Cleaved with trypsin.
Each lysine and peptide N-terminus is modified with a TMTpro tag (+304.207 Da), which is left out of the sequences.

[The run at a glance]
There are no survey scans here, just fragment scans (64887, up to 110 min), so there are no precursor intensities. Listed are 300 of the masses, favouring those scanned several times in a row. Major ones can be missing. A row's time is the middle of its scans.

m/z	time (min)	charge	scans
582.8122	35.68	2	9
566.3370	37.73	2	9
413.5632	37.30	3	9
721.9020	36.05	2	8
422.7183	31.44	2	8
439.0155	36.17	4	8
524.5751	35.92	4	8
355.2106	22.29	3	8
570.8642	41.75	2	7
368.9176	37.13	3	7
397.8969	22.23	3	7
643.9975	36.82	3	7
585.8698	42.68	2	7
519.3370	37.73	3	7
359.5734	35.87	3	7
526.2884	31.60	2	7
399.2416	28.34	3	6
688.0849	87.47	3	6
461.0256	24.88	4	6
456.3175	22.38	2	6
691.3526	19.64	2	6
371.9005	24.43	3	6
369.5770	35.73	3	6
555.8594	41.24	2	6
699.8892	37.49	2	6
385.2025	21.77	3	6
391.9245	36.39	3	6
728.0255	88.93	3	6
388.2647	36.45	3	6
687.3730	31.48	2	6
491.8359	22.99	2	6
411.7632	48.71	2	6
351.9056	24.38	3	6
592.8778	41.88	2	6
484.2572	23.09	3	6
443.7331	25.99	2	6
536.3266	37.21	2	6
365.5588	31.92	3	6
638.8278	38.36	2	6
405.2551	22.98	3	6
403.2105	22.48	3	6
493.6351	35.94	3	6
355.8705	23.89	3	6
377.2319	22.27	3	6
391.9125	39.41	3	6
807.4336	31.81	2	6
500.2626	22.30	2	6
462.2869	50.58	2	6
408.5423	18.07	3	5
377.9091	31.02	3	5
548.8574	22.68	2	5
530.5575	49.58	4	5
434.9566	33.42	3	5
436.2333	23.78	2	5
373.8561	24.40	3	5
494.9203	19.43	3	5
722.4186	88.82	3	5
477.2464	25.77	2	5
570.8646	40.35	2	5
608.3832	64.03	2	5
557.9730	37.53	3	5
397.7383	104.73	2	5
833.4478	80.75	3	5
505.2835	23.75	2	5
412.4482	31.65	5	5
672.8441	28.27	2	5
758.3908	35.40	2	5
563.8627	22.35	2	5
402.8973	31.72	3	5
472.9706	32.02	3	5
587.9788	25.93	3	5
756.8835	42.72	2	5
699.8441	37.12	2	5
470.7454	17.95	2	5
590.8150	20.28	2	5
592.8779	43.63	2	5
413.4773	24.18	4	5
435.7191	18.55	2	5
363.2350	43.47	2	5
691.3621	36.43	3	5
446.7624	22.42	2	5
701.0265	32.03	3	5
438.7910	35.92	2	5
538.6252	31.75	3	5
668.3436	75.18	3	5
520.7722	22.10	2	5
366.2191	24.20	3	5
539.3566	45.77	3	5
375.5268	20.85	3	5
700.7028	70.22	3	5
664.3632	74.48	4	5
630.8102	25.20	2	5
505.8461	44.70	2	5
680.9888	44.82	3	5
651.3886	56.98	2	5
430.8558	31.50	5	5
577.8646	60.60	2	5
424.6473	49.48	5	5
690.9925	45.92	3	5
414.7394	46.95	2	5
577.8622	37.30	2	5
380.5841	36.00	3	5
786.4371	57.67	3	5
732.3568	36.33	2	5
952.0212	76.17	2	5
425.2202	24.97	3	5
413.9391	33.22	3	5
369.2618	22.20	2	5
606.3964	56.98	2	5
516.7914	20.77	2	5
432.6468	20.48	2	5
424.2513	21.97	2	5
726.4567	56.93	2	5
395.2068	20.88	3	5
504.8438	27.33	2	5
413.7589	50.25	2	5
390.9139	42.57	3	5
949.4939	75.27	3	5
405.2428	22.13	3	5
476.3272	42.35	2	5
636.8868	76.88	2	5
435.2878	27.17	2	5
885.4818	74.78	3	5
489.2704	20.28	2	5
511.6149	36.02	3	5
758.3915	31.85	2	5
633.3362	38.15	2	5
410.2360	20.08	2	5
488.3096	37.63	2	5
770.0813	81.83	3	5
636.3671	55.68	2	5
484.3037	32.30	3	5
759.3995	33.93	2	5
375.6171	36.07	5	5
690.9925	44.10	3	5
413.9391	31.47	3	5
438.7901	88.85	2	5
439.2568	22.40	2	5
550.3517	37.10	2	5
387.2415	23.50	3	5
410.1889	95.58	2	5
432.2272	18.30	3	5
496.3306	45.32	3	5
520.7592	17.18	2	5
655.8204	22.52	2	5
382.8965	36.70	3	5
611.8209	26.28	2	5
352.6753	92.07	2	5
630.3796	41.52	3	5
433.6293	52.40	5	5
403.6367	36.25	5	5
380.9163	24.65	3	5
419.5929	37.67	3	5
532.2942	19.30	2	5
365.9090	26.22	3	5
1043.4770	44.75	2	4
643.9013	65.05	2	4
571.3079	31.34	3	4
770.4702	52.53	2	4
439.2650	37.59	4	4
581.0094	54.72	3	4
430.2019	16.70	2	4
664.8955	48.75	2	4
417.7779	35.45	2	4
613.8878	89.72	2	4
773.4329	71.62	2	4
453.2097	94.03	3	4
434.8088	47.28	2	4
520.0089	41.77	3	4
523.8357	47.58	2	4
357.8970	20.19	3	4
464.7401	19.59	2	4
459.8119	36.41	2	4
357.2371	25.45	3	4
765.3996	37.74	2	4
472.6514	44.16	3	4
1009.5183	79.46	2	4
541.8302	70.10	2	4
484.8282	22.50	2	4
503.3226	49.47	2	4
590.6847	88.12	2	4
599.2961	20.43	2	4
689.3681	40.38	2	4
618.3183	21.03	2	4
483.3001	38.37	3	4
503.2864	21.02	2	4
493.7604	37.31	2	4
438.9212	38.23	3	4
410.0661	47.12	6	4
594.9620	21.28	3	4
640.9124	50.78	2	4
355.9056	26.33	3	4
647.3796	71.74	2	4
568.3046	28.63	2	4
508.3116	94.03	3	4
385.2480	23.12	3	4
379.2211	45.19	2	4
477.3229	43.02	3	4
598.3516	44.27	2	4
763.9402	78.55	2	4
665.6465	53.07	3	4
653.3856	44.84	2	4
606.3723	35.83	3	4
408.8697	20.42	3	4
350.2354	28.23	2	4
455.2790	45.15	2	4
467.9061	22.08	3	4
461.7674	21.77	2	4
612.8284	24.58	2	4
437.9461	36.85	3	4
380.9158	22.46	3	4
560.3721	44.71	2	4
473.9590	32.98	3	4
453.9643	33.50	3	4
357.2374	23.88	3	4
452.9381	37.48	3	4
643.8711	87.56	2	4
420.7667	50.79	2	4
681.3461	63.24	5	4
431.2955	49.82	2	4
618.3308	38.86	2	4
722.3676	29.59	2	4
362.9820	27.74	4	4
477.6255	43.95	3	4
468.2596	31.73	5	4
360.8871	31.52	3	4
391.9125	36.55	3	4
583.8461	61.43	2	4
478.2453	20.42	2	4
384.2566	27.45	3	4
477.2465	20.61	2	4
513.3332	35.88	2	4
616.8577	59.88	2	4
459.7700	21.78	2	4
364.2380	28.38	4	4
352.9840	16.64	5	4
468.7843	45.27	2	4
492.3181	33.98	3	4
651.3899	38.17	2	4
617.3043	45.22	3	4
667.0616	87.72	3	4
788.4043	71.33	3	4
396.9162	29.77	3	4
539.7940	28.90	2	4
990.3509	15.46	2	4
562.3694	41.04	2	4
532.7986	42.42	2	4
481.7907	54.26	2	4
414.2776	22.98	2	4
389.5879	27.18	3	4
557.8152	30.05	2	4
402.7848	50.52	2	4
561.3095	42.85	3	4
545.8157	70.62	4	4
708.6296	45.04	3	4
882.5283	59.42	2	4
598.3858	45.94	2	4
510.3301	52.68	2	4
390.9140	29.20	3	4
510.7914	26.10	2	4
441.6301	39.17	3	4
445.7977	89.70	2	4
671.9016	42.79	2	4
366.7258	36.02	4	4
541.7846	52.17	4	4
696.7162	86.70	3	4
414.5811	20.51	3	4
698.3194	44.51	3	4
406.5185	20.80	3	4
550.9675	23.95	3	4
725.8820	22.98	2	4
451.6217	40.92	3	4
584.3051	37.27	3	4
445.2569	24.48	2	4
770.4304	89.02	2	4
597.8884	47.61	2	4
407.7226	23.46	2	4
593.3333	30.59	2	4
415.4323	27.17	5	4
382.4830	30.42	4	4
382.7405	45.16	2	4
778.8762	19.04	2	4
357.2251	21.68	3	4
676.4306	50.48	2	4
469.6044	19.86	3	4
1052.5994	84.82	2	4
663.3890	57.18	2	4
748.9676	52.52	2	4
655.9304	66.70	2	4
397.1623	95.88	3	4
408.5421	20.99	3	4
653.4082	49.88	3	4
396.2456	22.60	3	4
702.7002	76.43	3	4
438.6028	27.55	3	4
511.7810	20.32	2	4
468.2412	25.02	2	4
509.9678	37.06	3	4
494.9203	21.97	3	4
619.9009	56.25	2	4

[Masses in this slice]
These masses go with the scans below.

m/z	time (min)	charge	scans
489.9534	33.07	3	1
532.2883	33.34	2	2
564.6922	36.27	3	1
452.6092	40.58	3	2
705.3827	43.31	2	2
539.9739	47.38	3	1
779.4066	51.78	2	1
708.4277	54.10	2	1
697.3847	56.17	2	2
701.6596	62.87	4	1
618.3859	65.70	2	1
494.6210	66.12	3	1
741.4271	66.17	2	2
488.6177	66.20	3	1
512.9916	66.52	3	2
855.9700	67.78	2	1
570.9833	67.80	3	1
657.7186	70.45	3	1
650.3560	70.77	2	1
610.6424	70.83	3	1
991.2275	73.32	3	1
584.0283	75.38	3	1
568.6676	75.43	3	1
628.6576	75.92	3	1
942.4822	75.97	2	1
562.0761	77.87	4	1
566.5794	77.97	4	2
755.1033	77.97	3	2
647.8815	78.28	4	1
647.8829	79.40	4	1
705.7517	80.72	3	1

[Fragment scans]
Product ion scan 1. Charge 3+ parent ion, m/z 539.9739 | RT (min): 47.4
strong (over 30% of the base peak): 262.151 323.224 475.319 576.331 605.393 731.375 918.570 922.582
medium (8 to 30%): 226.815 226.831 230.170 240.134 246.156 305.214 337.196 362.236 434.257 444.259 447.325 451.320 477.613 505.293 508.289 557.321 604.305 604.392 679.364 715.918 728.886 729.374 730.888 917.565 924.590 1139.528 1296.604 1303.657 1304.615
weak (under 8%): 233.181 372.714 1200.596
Candidates, best first: no peptide assigned

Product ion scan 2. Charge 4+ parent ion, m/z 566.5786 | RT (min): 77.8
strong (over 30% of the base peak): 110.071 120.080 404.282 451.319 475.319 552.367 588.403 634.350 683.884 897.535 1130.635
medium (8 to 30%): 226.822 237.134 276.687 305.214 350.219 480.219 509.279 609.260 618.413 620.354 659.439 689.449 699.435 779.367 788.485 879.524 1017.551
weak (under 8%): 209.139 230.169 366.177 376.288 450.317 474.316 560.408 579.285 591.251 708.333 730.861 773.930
Candidates, best first: {"VALAENDLHVPTFTK": 0.99}
Ions assigned:
475.319,b2
451.319,y1
634.350,b9(2+)
588.403,b3
552.367,y2
120.080,imm F
1130.635,b8
404.282,b1
897.535,y5
683.884,b10(2+)
110.071,imm H
659.439,b4
879.524,y5-H2O
1017.551,b7
699.435,y3
276.687,y2(2+)
305.214,intact tag
480.219,int NDLH
237.134,int HV
350.219,y3(2+)
788.485,b5
773.930,b12-H2O(2+)
366.177,int DLH
209.139,int HV-CO
376.288,a1
560.408,a3

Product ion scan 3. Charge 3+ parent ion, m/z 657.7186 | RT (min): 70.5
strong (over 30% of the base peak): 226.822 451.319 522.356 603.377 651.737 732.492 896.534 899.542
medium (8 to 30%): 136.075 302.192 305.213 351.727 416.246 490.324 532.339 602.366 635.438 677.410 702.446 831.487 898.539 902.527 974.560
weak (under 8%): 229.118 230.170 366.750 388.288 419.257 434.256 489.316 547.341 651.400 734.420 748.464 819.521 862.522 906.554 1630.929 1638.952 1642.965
Candidates, best first: {"NIAVEAYSSPLAK": 0.99}
Ions assigned:
603.377,b3
451.319,y1
732.492,y4
522.356,y2
702.446,b4
902.527,b6
831.487,b5
136.075,imm Y
532.339,b2
635.438,y3
305.213,intact tag
819.521,y5
366.750,y4(2+)
906.554,y6
419.257,b1
229.118,int VE

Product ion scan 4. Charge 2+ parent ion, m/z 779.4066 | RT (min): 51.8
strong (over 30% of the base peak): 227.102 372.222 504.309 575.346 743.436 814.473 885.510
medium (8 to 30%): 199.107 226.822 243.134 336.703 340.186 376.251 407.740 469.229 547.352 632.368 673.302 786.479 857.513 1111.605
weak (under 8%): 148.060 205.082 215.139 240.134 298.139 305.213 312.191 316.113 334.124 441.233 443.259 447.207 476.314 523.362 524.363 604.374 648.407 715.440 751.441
Candidates, best first: {"AQAPAAAPEIEGE": 0.99}
Ions assigned:
885.510,b7
575.346,b3
814.473,b6
227.102,int PE
504.309,b2
743.436,b5
340.186,int PEI
673.302,y6
469.229,int PEIE
376.251,b1
547.352,a3
243.134,int EI
1111.605,b9
199.107,int PE-CO
786.479,a6
857.513,a7
298.139,int APE
447.207,y4
715.440,a5
240.134,int APA
148.060,y1
215.139,int EI-CO
316.113,y3-H2O
334.124,y3
205.082,y2
305.213,intact tag
476.314,a2

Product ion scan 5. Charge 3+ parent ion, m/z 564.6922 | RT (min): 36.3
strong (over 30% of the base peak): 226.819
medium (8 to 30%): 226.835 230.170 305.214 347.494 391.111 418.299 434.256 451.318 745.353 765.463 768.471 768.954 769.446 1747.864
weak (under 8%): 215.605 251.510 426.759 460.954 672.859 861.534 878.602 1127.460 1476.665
Candidates, best first: no reliable match

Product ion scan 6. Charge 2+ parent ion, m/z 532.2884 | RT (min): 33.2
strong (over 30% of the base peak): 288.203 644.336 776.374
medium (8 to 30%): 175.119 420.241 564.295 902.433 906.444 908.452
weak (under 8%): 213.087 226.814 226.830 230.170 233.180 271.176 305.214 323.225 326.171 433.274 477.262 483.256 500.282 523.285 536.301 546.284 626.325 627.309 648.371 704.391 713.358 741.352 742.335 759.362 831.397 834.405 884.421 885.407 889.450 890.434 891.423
Candidates, best first: {"N(deam)GSPDLR": 0.98}
Ions assigned:
288.203,y2
776.374,b5
644.336,y6
420.241,b1
175.119,y1
564.295,b3
271.176,y2-NH3
483.256,y4-NH3
305.214,intact tag
213.087,int PD
536.301,a3
477.262,b2
500.282,y4
889.450,b6
626.325,y6-H2O
627.309,y6-NH3
523.285,p-H2O(2+)
546.284,b3-H2O
326.171,int PDL

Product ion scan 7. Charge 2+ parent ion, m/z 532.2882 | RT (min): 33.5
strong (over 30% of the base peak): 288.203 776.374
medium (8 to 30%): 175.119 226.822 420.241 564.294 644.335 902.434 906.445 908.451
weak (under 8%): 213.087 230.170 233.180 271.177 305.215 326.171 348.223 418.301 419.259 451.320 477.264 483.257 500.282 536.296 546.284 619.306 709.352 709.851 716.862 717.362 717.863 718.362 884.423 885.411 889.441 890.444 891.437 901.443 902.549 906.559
The same precursor as scan 6 and at about the same time. Recurring here: scan 6's b1, b2, b3, b5, y1, y2, y4 and y6.
Candidates, best first: {"N(deam)GSPDLR": 0.98}
Ions assigned:
288.203,y2
776.374,b5
644.335,y6
175.119,y1
564.294,b3
420.241,b1
271.177,y2-NH3
483.257,y4-NH3
305.215,intact tag
500.282,y4
477.264,b2
546.284,b3-H2O
213.087,int PD
536.296,a3
326.171,int PDL

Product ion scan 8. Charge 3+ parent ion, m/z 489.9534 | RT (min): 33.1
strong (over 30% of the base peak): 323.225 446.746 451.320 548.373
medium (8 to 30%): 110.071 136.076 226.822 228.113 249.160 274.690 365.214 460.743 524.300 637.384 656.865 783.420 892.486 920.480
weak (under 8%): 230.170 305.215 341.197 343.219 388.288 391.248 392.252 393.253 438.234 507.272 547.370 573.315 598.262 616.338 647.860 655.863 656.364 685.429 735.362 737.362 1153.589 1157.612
Candidates, best first: {"YLSDHPK": 0.85}
Ions assigned:
548.373,y2
451.320,y1
274.690,y2(2+)
783.420,b4
110.071,imm H
460.743,b5(2+)
892.486,a5
136.076,imm Y
920.480,b5
305.215,intact tag
343.219,y3(2+)
685.429,y3

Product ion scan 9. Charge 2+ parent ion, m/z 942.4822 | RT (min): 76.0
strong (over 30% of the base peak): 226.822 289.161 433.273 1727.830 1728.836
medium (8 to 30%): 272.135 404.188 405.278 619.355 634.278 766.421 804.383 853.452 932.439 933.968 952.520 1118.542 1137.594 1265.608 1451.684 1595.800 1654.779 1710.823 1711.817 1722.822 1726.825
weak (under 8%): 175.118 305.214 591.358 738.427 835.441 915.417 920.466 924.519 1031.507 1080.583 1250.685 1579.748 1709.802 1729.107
Candidates, best first: {"QWFSVQGITEDNR": 0.99}
Ions assigned:
289.161,y2
433.273,b1
1451.684,y12
1118.542,y10
766.421,b3
619.355,b2
1265.608,y11
933.968,p-NH3(2+)
853.452,b4
952.520,b5
634.278,y5
405.278,a1
932.439,y8
804.383,y7
404.188,y3
1137.594,b7
1595.800,b11
272.135,y2-NH3
1080.583,b6
175.118,y1
915.417,y8-NH3
835.441,b4-H2O
1031.507,y9
305.214,intact tag
591.358,a2
1250.685,b8
738.427,a3
924.519,a5

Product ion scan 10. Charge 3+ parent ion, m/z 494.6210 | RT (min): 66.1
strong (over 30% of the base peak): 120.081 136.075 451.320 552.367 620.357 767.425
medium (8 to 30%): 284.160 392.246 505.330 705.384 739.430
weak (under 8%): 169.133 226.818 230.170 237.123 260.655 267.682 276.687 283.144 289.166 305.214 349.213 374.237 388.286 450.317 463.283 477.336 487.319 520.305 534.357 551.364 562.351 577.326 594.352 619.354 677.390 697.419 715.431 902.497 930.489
Candidates, best first: {"SIDFYTK": 0.99}
Ions assigned:
620.357,b3
136.075,imm Y
552.367,y2
451.320,y1
767.425,b4
120.081,imm F
392.246,b1
739.430,a4
505.330,b2
697.419,y3-H2O
715.431,y3
305.214,intact tag
534.357,y2-H2O
349.213,y3-H2O(2+)
930.489,b5
902.497,a5
276.687,y2(2+)
477.336,a2
487.319,b2-H2O
267.682,y2-H2O(2+)

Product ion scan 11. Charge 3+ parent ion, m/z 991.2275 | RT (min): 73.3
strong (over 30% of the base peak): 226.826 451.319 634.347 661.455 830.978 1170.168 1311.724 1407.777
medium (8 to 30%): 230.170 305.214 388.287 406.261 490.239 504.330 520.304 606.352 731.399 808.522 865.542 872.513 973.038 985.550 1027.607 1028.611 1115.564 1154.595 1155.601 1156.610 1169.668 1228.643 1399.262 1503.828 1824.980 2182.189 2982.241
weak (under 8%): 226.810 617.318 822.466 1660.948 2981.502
Candidates, best first: {"TNNPPSAQ(deam)IKPGEYGFPLK": 0.95}
Ions assigned:
661.455,y3
634.347,b3
830.978,b10(2+)
1311.724,y9
1170.168,y16(2+) isotope
451.319,y1
1169.668,y16(2+)
1028.611,y6
865.542,y5
305.214,intact tag
1115.564,b8
520.304,b2
985.550,p-NH3(3+)
406.261,b1
606.352,a3
808.522,y4
731.399,b4
872.513,y10(2+)
1228.643,b9
617.318,b3-NH3
1660.948,b10
822.466,b10-NH3(2+)

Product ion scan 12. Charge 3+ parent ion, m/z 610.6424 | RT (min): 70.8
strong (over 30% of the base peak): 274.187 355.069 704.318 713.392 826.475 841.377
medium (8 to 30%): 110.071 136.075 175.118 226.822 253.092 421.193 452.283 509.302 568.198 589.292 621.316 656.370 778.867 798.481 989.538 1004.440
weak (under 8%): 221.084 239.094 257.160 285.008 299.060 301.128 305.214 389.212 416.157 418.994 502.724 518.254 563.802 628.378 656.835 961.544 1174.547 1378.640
Candidates, best first: {"FGFGLYHDAEDVR": 0.99}
Ions assigned:
274.187,y2
713.392,b4
704.318,y6
826.475,b5
841.377,y7
589.292,y5
110.071,imm H
989.538,b6
136.075,imm Y
421.193,y7(2+)
509.302,b2
1004.440,y8
798.481,a5
175.118,y1
621.316,b8(2+)
656.370,b3
778.867,b11(2+)
253.092,int HD
452.283,b1
961.544,a6
301.128,int YH
1174.547,y10
1378.640,y12
257.160,y2-NH3
389.212,y3
628.378,a3
656.835,b9(2+)
416.157,int YHD
563.802,b7(2+)
305.214,intact tag
502.724,y8(2+)
518.254,y4

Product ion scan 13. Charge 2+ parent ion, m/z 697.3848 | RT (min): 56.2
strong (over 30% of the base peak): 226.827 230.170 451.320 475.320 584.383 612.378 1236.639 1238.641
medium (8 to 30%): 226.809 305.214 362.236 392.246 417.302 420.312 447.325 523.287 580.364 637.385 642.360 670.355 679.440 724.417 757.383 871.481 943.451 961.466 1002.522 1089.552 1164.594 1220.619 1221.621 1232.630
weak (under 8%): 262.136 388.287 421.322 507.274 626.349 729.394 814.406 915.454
Candidates, best first: {"SMFSGEK": 0.99}
Ions assigned:
451.320,y1
392.246,b1
637.385,y3
305.214,intact tag
724.417,y4
943.451,b6
871.481,y5
523.287,b2
757.383,b4
670.355,b3
1002.522,y6
642.360,a3
580.364,y2
915.454,a6
814.406,b5
729.394,a4

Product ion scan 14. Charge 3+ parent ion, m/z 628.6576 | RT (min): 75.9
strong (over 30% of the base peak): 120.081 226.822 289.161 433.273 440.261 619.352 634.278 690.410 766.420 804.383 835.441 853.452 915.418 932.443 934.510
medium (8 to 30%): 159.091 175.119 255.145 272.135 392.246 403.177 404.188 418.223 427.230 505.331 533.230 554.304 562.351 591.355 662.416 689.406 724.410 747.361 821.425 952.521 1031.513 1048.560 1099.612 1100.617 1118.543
Same neutral mass as scan 9, in a different charge state and at about the same time. Shared peaks include that scan's y1, y2, y3, y5, y7, y8, y9 and y10.
Candidates, best first: {"QWFSVQGITEDNR": 0.99}
Ions assigned:
433.273,b1
804.383,y7
619.352,b2
289.161,y2
634.278,y5
120.081,imm F
835.441,b4-H2O
853.452,b4
932.443,y8
766.420,b3
915.418,y8-NH3
934.510,b5-H2O
747.361,y6
159.091,imm W
1031.513,y9
591.355,a2
1118.543,y10
533.230,y4
952.521,b5
175.119,y1
272.135,y2-NH3
404.188,y3

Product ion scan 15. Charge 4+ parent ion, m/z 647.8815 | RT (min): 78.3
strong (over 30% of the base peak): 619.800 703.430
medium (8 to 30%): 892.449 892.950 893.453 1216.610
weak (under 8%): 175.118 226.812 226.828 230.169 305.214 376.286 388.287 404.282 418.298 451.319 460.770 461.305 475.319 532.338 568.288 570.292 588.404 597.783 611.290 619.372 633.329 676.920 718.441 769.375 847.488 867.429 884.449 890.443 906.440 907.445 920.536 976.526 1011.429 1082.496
Candidates, best first: {"INSVEEFIKPGQ(deam)SVK": 0.80}
Ions assigned:
920.536,y6
451.319,y1
676.920,y7(2+)
619.372,b3
305.214,intact tag
976.526,b6
718.441,b4
847.488,b5
460.770,y6(2+)
418.298,b1
532.338,b2

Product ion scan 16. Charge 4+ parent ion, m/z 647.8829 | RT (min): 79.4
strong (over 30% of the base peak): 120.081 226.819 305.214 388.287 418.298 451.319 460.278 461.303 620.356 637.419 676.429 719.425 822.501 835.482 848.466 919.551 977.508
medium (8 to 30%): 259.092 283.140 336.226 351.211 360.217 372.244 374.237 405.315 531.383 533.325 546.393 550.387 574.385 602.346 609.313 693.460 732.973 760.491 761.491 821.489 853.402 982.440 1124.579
Candidates, best first: {"IN(deam)SVEEFIKPGQSVK": 0.99}
Ions assigned:
451.319,y1
919.551,y6
977.508,b6
719.425,b4
305.214,intact tag
620.356,b3
835.482,b9(2+)
848.466,b5
637.419,y3
120.081,imm F
676.429,y7(2+)
460.278,y6(2+)
822.501,y5
418.298,b1
533.325,b2
602.346,b3-H2O
1124.579,b7
550.387,y2
693.460,int FIK
732.973,y8(2+)
283.140,int PGQ
546.393,int IK
259.092,int EE
374.237,y4-H2O(2+)

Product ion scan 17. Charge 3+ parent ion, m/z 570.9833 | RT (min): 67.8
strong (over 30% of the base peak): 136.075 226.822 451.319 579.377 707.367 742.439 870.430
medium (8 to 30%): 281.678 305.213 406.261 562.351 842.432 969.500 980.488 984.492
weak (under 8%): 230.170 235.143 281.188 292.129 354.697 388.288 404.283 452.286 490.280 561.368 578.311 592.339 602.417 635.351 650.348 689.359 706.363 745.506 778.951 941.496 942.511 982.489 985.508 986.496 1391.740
Candidates, best first: {"TWDYVYQK": 0.99}
Ions assigned:
707.367,b3
136.075,imm Y
451.319,y1
870.430,b4
742.439,y3
579.377,y2
562.351,y2-NH3
406.261,b1
969.500,b5
305.213,intact tag
842.432,a4
281.678,y2-NH3(2+)
592.339,b2
292.129,int YQ
561.368,y2-H2O
689.359,b3-H2O

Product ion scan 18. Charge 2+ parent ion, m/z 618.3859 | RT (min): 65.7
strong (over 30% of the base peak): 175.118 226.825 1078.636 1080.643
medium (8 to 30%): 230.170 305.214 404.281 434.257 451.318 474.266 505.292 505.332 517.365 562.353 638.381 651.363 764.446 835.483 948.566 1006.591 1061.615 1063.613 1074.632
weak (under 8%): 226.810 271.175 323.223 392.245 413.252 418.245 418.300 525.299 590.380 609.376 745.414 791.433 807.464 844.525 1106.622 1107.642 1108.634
Candidates, best first: {"STTGLALLR": 0.90}
Ions assigned:
175.118,y1
835.483,b6
305.214,intact tag
651.363,b4
764.446,b5
948.566,b7
392.245,b1
609.376,p-H2O(2+)
844.525,y8
271.175,y2-NH3

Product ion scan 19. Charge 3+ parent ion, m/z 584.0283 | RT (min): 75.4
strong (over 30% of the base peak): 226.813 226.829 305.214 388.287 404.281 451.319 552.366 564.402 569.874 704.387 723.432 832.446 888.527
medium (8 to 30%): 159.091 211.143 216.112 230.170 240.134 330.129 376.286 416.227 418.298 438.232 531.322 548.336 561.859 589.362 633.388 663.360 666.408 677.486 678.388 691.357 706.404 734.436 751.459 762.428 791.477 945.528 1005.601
Candidates, best first: {"LNGDQLQILK": 0.99}
Ions assigned:
451.319,y1
305.214,intact tag
832.446,b5
564.402,y2
704.387,b4
418.298,b1
677.486,y3
589.362,b3
945.528,b6

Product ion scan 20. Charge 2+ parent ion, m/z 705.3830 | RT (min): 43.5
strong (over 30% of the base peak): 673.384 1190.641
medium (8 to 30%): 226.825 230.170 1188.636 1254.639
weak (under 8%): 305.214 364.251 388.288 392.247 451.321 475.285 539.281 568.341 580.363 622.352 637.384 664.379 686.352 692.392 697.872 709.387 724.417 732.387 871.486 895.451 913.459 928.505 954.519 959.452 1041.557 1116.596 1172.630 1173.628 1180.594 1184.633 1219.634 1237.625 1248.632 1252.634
Compared with scan 13, the neutral mass is about 16.00 Da heavier. Recurring here: scan 13's b1, y1, y2, y3, y4 and y5. Shifted by that mass: that scan's b2 to 539.281, b3 to 686.352, b6 to 959.452.
Candidates, best first: {"SM(ox)FSGEK": 0.99}
Ions assigned:
673.384,p-CH4SO(2+)
637.384,y3
724.417,y4
451.321,y1
392.247,b1
954.519,y6-CH4SO
871.486,y5
305.214,intact tag
364.251,a1
622.352,b3-CH4SO
709.387,b4-CH4SO
895.451,b6-CH4SO
580.363,y2
475.285,b2-CH4SO
959.452,b6
539.281,b2
686.352,b3

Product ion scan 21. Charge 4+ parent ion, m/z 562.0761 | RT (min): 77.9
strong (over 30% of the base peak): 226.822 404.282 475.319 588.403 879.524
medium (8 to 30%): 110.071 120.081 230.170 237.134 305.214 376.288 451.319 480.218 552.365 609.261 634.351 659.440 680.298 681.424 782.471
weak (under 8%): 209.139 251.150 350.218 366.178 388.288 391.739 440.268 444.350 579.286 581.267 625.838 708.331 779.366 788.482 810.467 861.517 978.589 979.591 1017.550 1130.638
Candidates, best first: no reliable match

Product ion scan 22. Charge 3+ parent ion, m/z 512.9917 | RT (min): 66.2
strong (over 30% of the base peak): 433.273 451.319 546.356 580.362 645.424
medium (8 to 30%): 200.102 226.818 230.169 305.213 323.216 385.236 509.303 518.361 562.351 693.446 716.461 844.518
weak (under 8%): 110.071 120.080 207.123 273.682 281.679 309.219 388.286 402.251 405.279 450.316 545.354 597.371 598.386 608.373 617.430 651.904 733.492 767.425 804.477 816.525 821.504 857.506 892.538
Candidates, best first: {"QLVAQLEK": 0.99}
Ions assigned:
546.356,b2
451.319,y1
433.273,b1
580.362,y2
645.424,b3
716.461,b4
693.446,y3
844.518,b5
562.351,y2-H2O
305.213,intact tag
518.361,a2
200.102,int AQ
804.477,y4-NH3
402.251,y4-H2O(2+)
617.430,a3
892.538,y5
405.279,a1
816.525,a5
281.679,y2-H2O(2+)
821.504,y4

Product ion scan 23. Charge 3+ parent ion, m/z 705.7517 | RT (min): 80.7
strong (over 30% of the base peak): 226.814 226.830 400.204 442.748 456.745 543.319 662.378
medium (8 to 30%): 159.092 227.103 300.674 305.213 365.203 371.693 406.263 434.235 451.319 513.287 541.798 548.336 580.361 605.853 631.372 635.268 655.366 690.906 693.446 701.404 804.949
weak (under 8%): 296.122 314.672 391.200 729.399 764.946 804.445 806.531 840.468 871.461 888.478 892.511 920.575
Candidates, best first: {"EGHNGLIGLNLLEK": 0.99}
Ions assigned:
400.204,b5(2+)
456.745,b6(2+)
580.361,y2
451.319,y1
693.446,y3
541.798,b8(2+)
371.693,b4(2+)
513.287,b7(2+)
655.366,b10(2+)
406.263,a1
305.213,intact tag
314.672,b3(2+)
806.531,y4
920.575,y5
391.200,b5-H2O(2+)

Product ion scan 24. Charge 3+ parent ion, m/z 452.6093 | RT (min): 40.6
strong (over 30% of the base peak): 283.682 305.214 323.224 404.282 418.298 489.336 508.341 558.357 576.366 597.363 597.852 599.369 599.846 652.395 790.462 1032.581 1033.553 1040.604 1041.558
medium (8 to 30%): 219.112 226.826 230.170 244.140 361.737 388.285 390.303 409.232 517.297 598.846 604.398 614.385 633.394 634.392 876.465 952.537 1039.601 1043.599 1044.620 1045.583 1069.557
Candidates, best first: {"LASQGSGK": 0.99}
Ions assigned:
418.298,b1
489.336,b2
508.341,y2
305.214,intact tag
576.366,b3
558.357,b3-H2O
652.395,y4
390.303,a1

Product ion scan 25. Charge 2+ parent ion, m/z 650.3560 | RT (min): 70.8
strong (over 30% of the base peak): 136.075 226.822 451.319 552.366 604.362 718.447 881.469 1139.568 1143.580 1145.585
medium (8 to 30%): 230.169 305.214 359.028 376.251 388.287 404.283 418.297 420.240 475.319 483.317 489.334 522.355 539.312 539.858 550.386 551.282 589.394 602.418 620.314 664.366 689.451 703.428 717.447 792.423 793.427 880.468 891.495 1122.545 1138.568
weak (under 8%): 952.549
Candidates, best first: {"DMIQVFSR": 0.90}
Ions assigned:
880.468,y7
305.214,intact tag
551.282,b2
664.366,b3
792.423,b4
420.240,b1
891.495,b5

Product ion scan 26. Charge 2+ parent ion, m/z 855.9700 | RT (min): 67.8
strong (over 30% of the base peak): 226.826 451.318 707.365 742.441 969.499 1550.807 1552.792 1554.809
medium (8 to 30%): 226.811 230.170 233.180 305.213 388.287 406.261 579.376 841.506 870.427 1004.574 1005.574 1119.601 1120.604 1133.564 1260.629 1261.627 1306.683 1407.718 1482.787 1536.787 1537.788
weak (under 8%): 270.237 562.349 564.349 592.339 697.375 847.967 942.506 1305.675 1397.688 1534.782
The same neutral mass as scan 17, at another charge and at about the same time. Recurring here: that scan's b1, b2, b3, b4, b5, y1, y2 and y3.
Candidates, best first: {"TWDYVYQK": 0.99}
Ions assigned:
707.365,b3
742.441,y3
451.318,y1
969.499,b5
406.261,b1
870.427,b4
305.213,intact tag
579.376,y2
1004.574,y5
841.506,y4
1306.683,y7 isotope
1119.601,y6
1260.629,b7
1305.675,y7
564.349,a2
592.339,b2
562.349,y2-NH3

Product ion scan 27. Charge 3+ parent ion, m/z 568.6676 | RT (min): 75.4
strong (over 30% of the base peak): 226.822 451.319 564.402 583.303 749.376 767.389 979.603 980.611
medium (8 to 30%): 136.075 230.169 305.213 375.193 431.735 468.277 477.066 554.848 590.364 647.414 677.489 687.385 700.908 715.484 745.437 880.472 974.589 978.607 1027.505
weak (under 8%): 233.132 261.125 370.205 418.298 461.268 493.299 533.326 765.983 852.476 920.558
Candidates, best first: {"YDPSLM(ox)LIK": 0.99}
Ions assigned:
451.319,y1
749.376,b4-H2O
564.402,y2
583.303,b2
767.389,b4
880.472,b5
136.075,imm Y
677.489,y3
468.277,b1
305.213,intact tag
1027.505,b6
261.125,int LM(ox)
233.132,int LM(ox)-CO
852.476,a5

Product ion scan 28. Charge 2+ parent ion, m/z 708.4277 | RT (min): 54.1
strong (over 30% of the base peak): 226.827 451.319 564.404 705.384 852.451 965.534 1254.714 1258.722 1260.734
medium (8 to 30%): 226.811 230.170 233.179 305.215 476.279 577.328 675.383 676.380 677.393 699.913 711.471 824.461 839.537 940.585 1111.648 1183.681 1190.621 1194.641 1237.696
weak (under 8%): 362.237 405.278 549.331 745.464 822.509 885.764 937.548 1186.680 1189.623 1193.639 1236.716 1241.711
Candidates, best first: {"GNTQFIK": 0.99}
Ions assigned:
451.319,y1
852.451,b5
705.384,b4
965.534,b6
564.404,y2
711.471,y3
699.913,p-NH3(2+)
476.279,b2
824.461,a5
577.328,b3
940.585,y5
305.215,intact tag
677.393,a4
839.537,y4
937.548,a6
549.331,a3
822.509,y4-NH3
362.237,b1

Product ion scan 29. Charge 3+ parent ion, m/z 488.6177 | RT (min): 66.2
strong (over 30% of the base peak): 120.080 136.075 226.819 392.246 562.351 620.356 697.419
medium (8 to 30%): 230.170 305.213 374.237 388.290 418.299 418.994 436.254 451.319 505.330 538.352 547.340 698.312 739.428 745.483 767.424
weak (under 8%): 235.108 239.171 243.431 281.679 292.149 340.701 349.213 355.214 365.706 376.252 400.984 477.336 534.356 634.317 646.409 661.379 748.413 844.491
Compared with scan 10, this peptide measures about 18.01 Da lighter. Shared peaks include that scan's b1, b2, b3, b4 and y1. Moved by the same mass: that scan's y2 to 534.356, y3 to 697.419.
Candidates, best first: {"SIDFYT(-h2o)K": 0.90}
Ions assigned:
620.356,b3
120.080,imm F
392.246,b1
697.419,y3
136.075,imm Y
451.319,y1
505.330,b2
305.213,intact tag
767.424,b4
739.428,a4
477.336,a2
349.213,y3(2+)
534.356,y2
340.701,y3-NH3(2+)
844.491,y4

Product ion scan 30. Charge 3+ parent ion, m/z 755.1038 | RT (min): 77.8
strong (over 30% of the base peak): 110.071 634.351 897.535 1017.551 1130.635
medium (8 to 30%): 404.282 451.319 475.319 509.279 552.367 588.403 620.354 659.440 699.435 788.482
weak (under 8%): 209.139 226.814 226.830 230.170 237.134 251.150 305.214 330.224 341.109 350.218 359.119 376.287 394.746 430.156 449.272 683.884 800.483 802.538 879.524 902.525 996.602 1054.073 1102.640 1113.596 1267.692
Same neutral mass as scan 2, at another charge and at about the same time. The peaks in common include scan 2's b8, b9(2+), b10(2+), y1, y2, y3, y3(2+) and y5.
Candidates, best first: {"VALAENDLHVPTFTK": 0.99}
Ions assigned:
897.535,y5
1130.635,b8
110.071,imm H
1017.551,b7
634.351,b9(2+)
588.403,b3
659.440,b4
451.319,y1
552.367,y2
788.482,b5
475.319,b2
404.282,b1
699.435,y3
800.483,y4
996.602,y6
879.524,y5-H2O
209.139,int HV-CO
683.884,b10(2+)
1102.640,a8
251.150,int LH
350.218,y3(2+)
359.119,int END
430.156,int AEND
237.134,int HV
305.214,intact tag
902.525,b6
1267.692,b9
449.272,y5(2+)
376.287,a1
341.109,int END-H2O

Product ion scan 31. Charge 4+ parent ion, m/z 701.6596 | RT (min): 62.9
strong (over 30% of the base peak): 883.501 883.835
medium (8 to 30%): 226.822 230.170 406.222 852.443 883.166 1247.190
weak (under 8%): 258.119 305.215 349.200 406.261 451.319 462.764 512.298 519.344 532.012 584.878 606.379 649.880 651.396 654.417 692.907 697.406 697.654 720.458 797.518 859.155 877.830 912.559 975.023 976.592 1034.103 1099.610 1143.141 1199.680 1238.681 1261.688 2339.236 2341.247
Candidates, best first: {"TISMDQTEGLVRGEKVK": 0.98}
Ions assigned:
852.443,b5
1143.141,y15(2+)
451.319,y1
532.012,y9(3+)
651.396,y12(3+)
697.654,p-NH3(4+) isotope
912.559,y11(2+)
797.518,y9(2+)
519.344,b2
606.379,b3
406.261,b1
1034.103,y13(2+)
697.406,p-NH3(4+)
305.215,intact tag
1199.680,y16(2+)
654.417,y6-NH3(2+)
584.878,y5(2+)
976.592,y12(2+)

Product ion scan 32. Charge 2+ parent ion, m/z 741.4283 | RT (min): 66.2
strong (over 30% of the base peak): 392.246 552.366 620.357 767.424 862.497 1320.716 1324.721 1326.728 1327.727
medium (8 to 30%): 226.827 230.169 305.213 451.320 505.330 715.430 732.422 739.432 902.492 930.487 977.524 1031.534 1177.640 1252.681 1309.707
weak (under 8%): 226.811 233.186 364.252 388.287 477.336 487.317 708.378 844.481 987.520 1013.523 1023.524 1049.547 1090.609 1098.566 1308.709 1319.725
The same neutral mass as scan 10, in a different charge state and at about the same time. The peaks in common include scan 10's b1, b2, b3, b4, b5, y1, y2 and y3.
Candidates, best first: {"SIDFYTK": 0.99}
Ions assigned:
620.357,b3
862.497,y4
552.366,y2
767.424,b4
392.246,b1
930.487,b5
451.320,y1
715.430,y3
977.524,y5
1031.534,b6
505.330,b2
902.492,a5
305.213,intact tag
732.422,p-H2O(2+)
739.432,a4
1090.609,y6
1013.523,b6-H2O
477.336,a2
364.252,a1
487.317,b2-H2O
844.481,y4-H2O

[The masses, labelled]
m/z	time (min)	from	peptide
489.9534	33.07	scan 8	YLSDHPK
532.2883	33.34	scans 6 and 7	N(deam)GSPDLR
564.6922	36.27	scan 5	not assigned
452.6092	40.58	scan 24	LASQGSGK
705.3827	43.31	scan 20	SM(ox)FSGEK
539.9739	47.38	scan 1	not assigned
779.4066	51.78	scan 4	AQAPAAAPEIEGE
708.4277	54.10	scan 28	GNTQFIK
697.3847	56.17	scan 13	SMFSGEK
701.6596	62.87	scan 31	TISMDQTEGLVRGEKVK
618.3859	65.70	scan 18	STTGLALLR
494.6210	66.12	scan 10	SIDFYTK
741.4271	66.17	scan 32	SIDFYTK
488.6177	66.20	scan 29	SIDFYT(-h2o)K
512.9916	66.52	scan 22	QLVAQLEK
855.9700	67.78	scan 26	TWDYVYQK
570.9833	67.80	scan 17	TWDYVYQK
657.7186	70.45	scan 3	NIAVEAYSSPLAK
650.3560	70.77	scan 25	DMIQVFSR
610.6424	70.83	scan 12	FGFGLYHDAEDVR
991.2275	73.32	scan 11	TNNPPSAQ(deam)IKPGEYGFPLK
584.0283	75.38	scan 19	LNGDQLQILK
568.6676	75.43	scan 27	YDPSLM(ox)LIK
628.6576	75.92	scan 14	QWFSVQGITEDNR
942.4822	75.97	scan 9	QWFSVQGITEDNR
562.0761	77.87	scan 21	not assigned
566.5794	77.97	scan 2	VALAENDLHVPTFTK
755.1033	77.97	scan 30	VALAENDLHVPTFTK
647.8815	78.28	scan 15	INSVEEFIKPGQ(deam)SVK (uncertain)
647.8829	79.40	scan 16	IN(deam)SVEEFIKPGQSVK
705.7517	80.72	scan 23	EGHNGLIGLNLLEK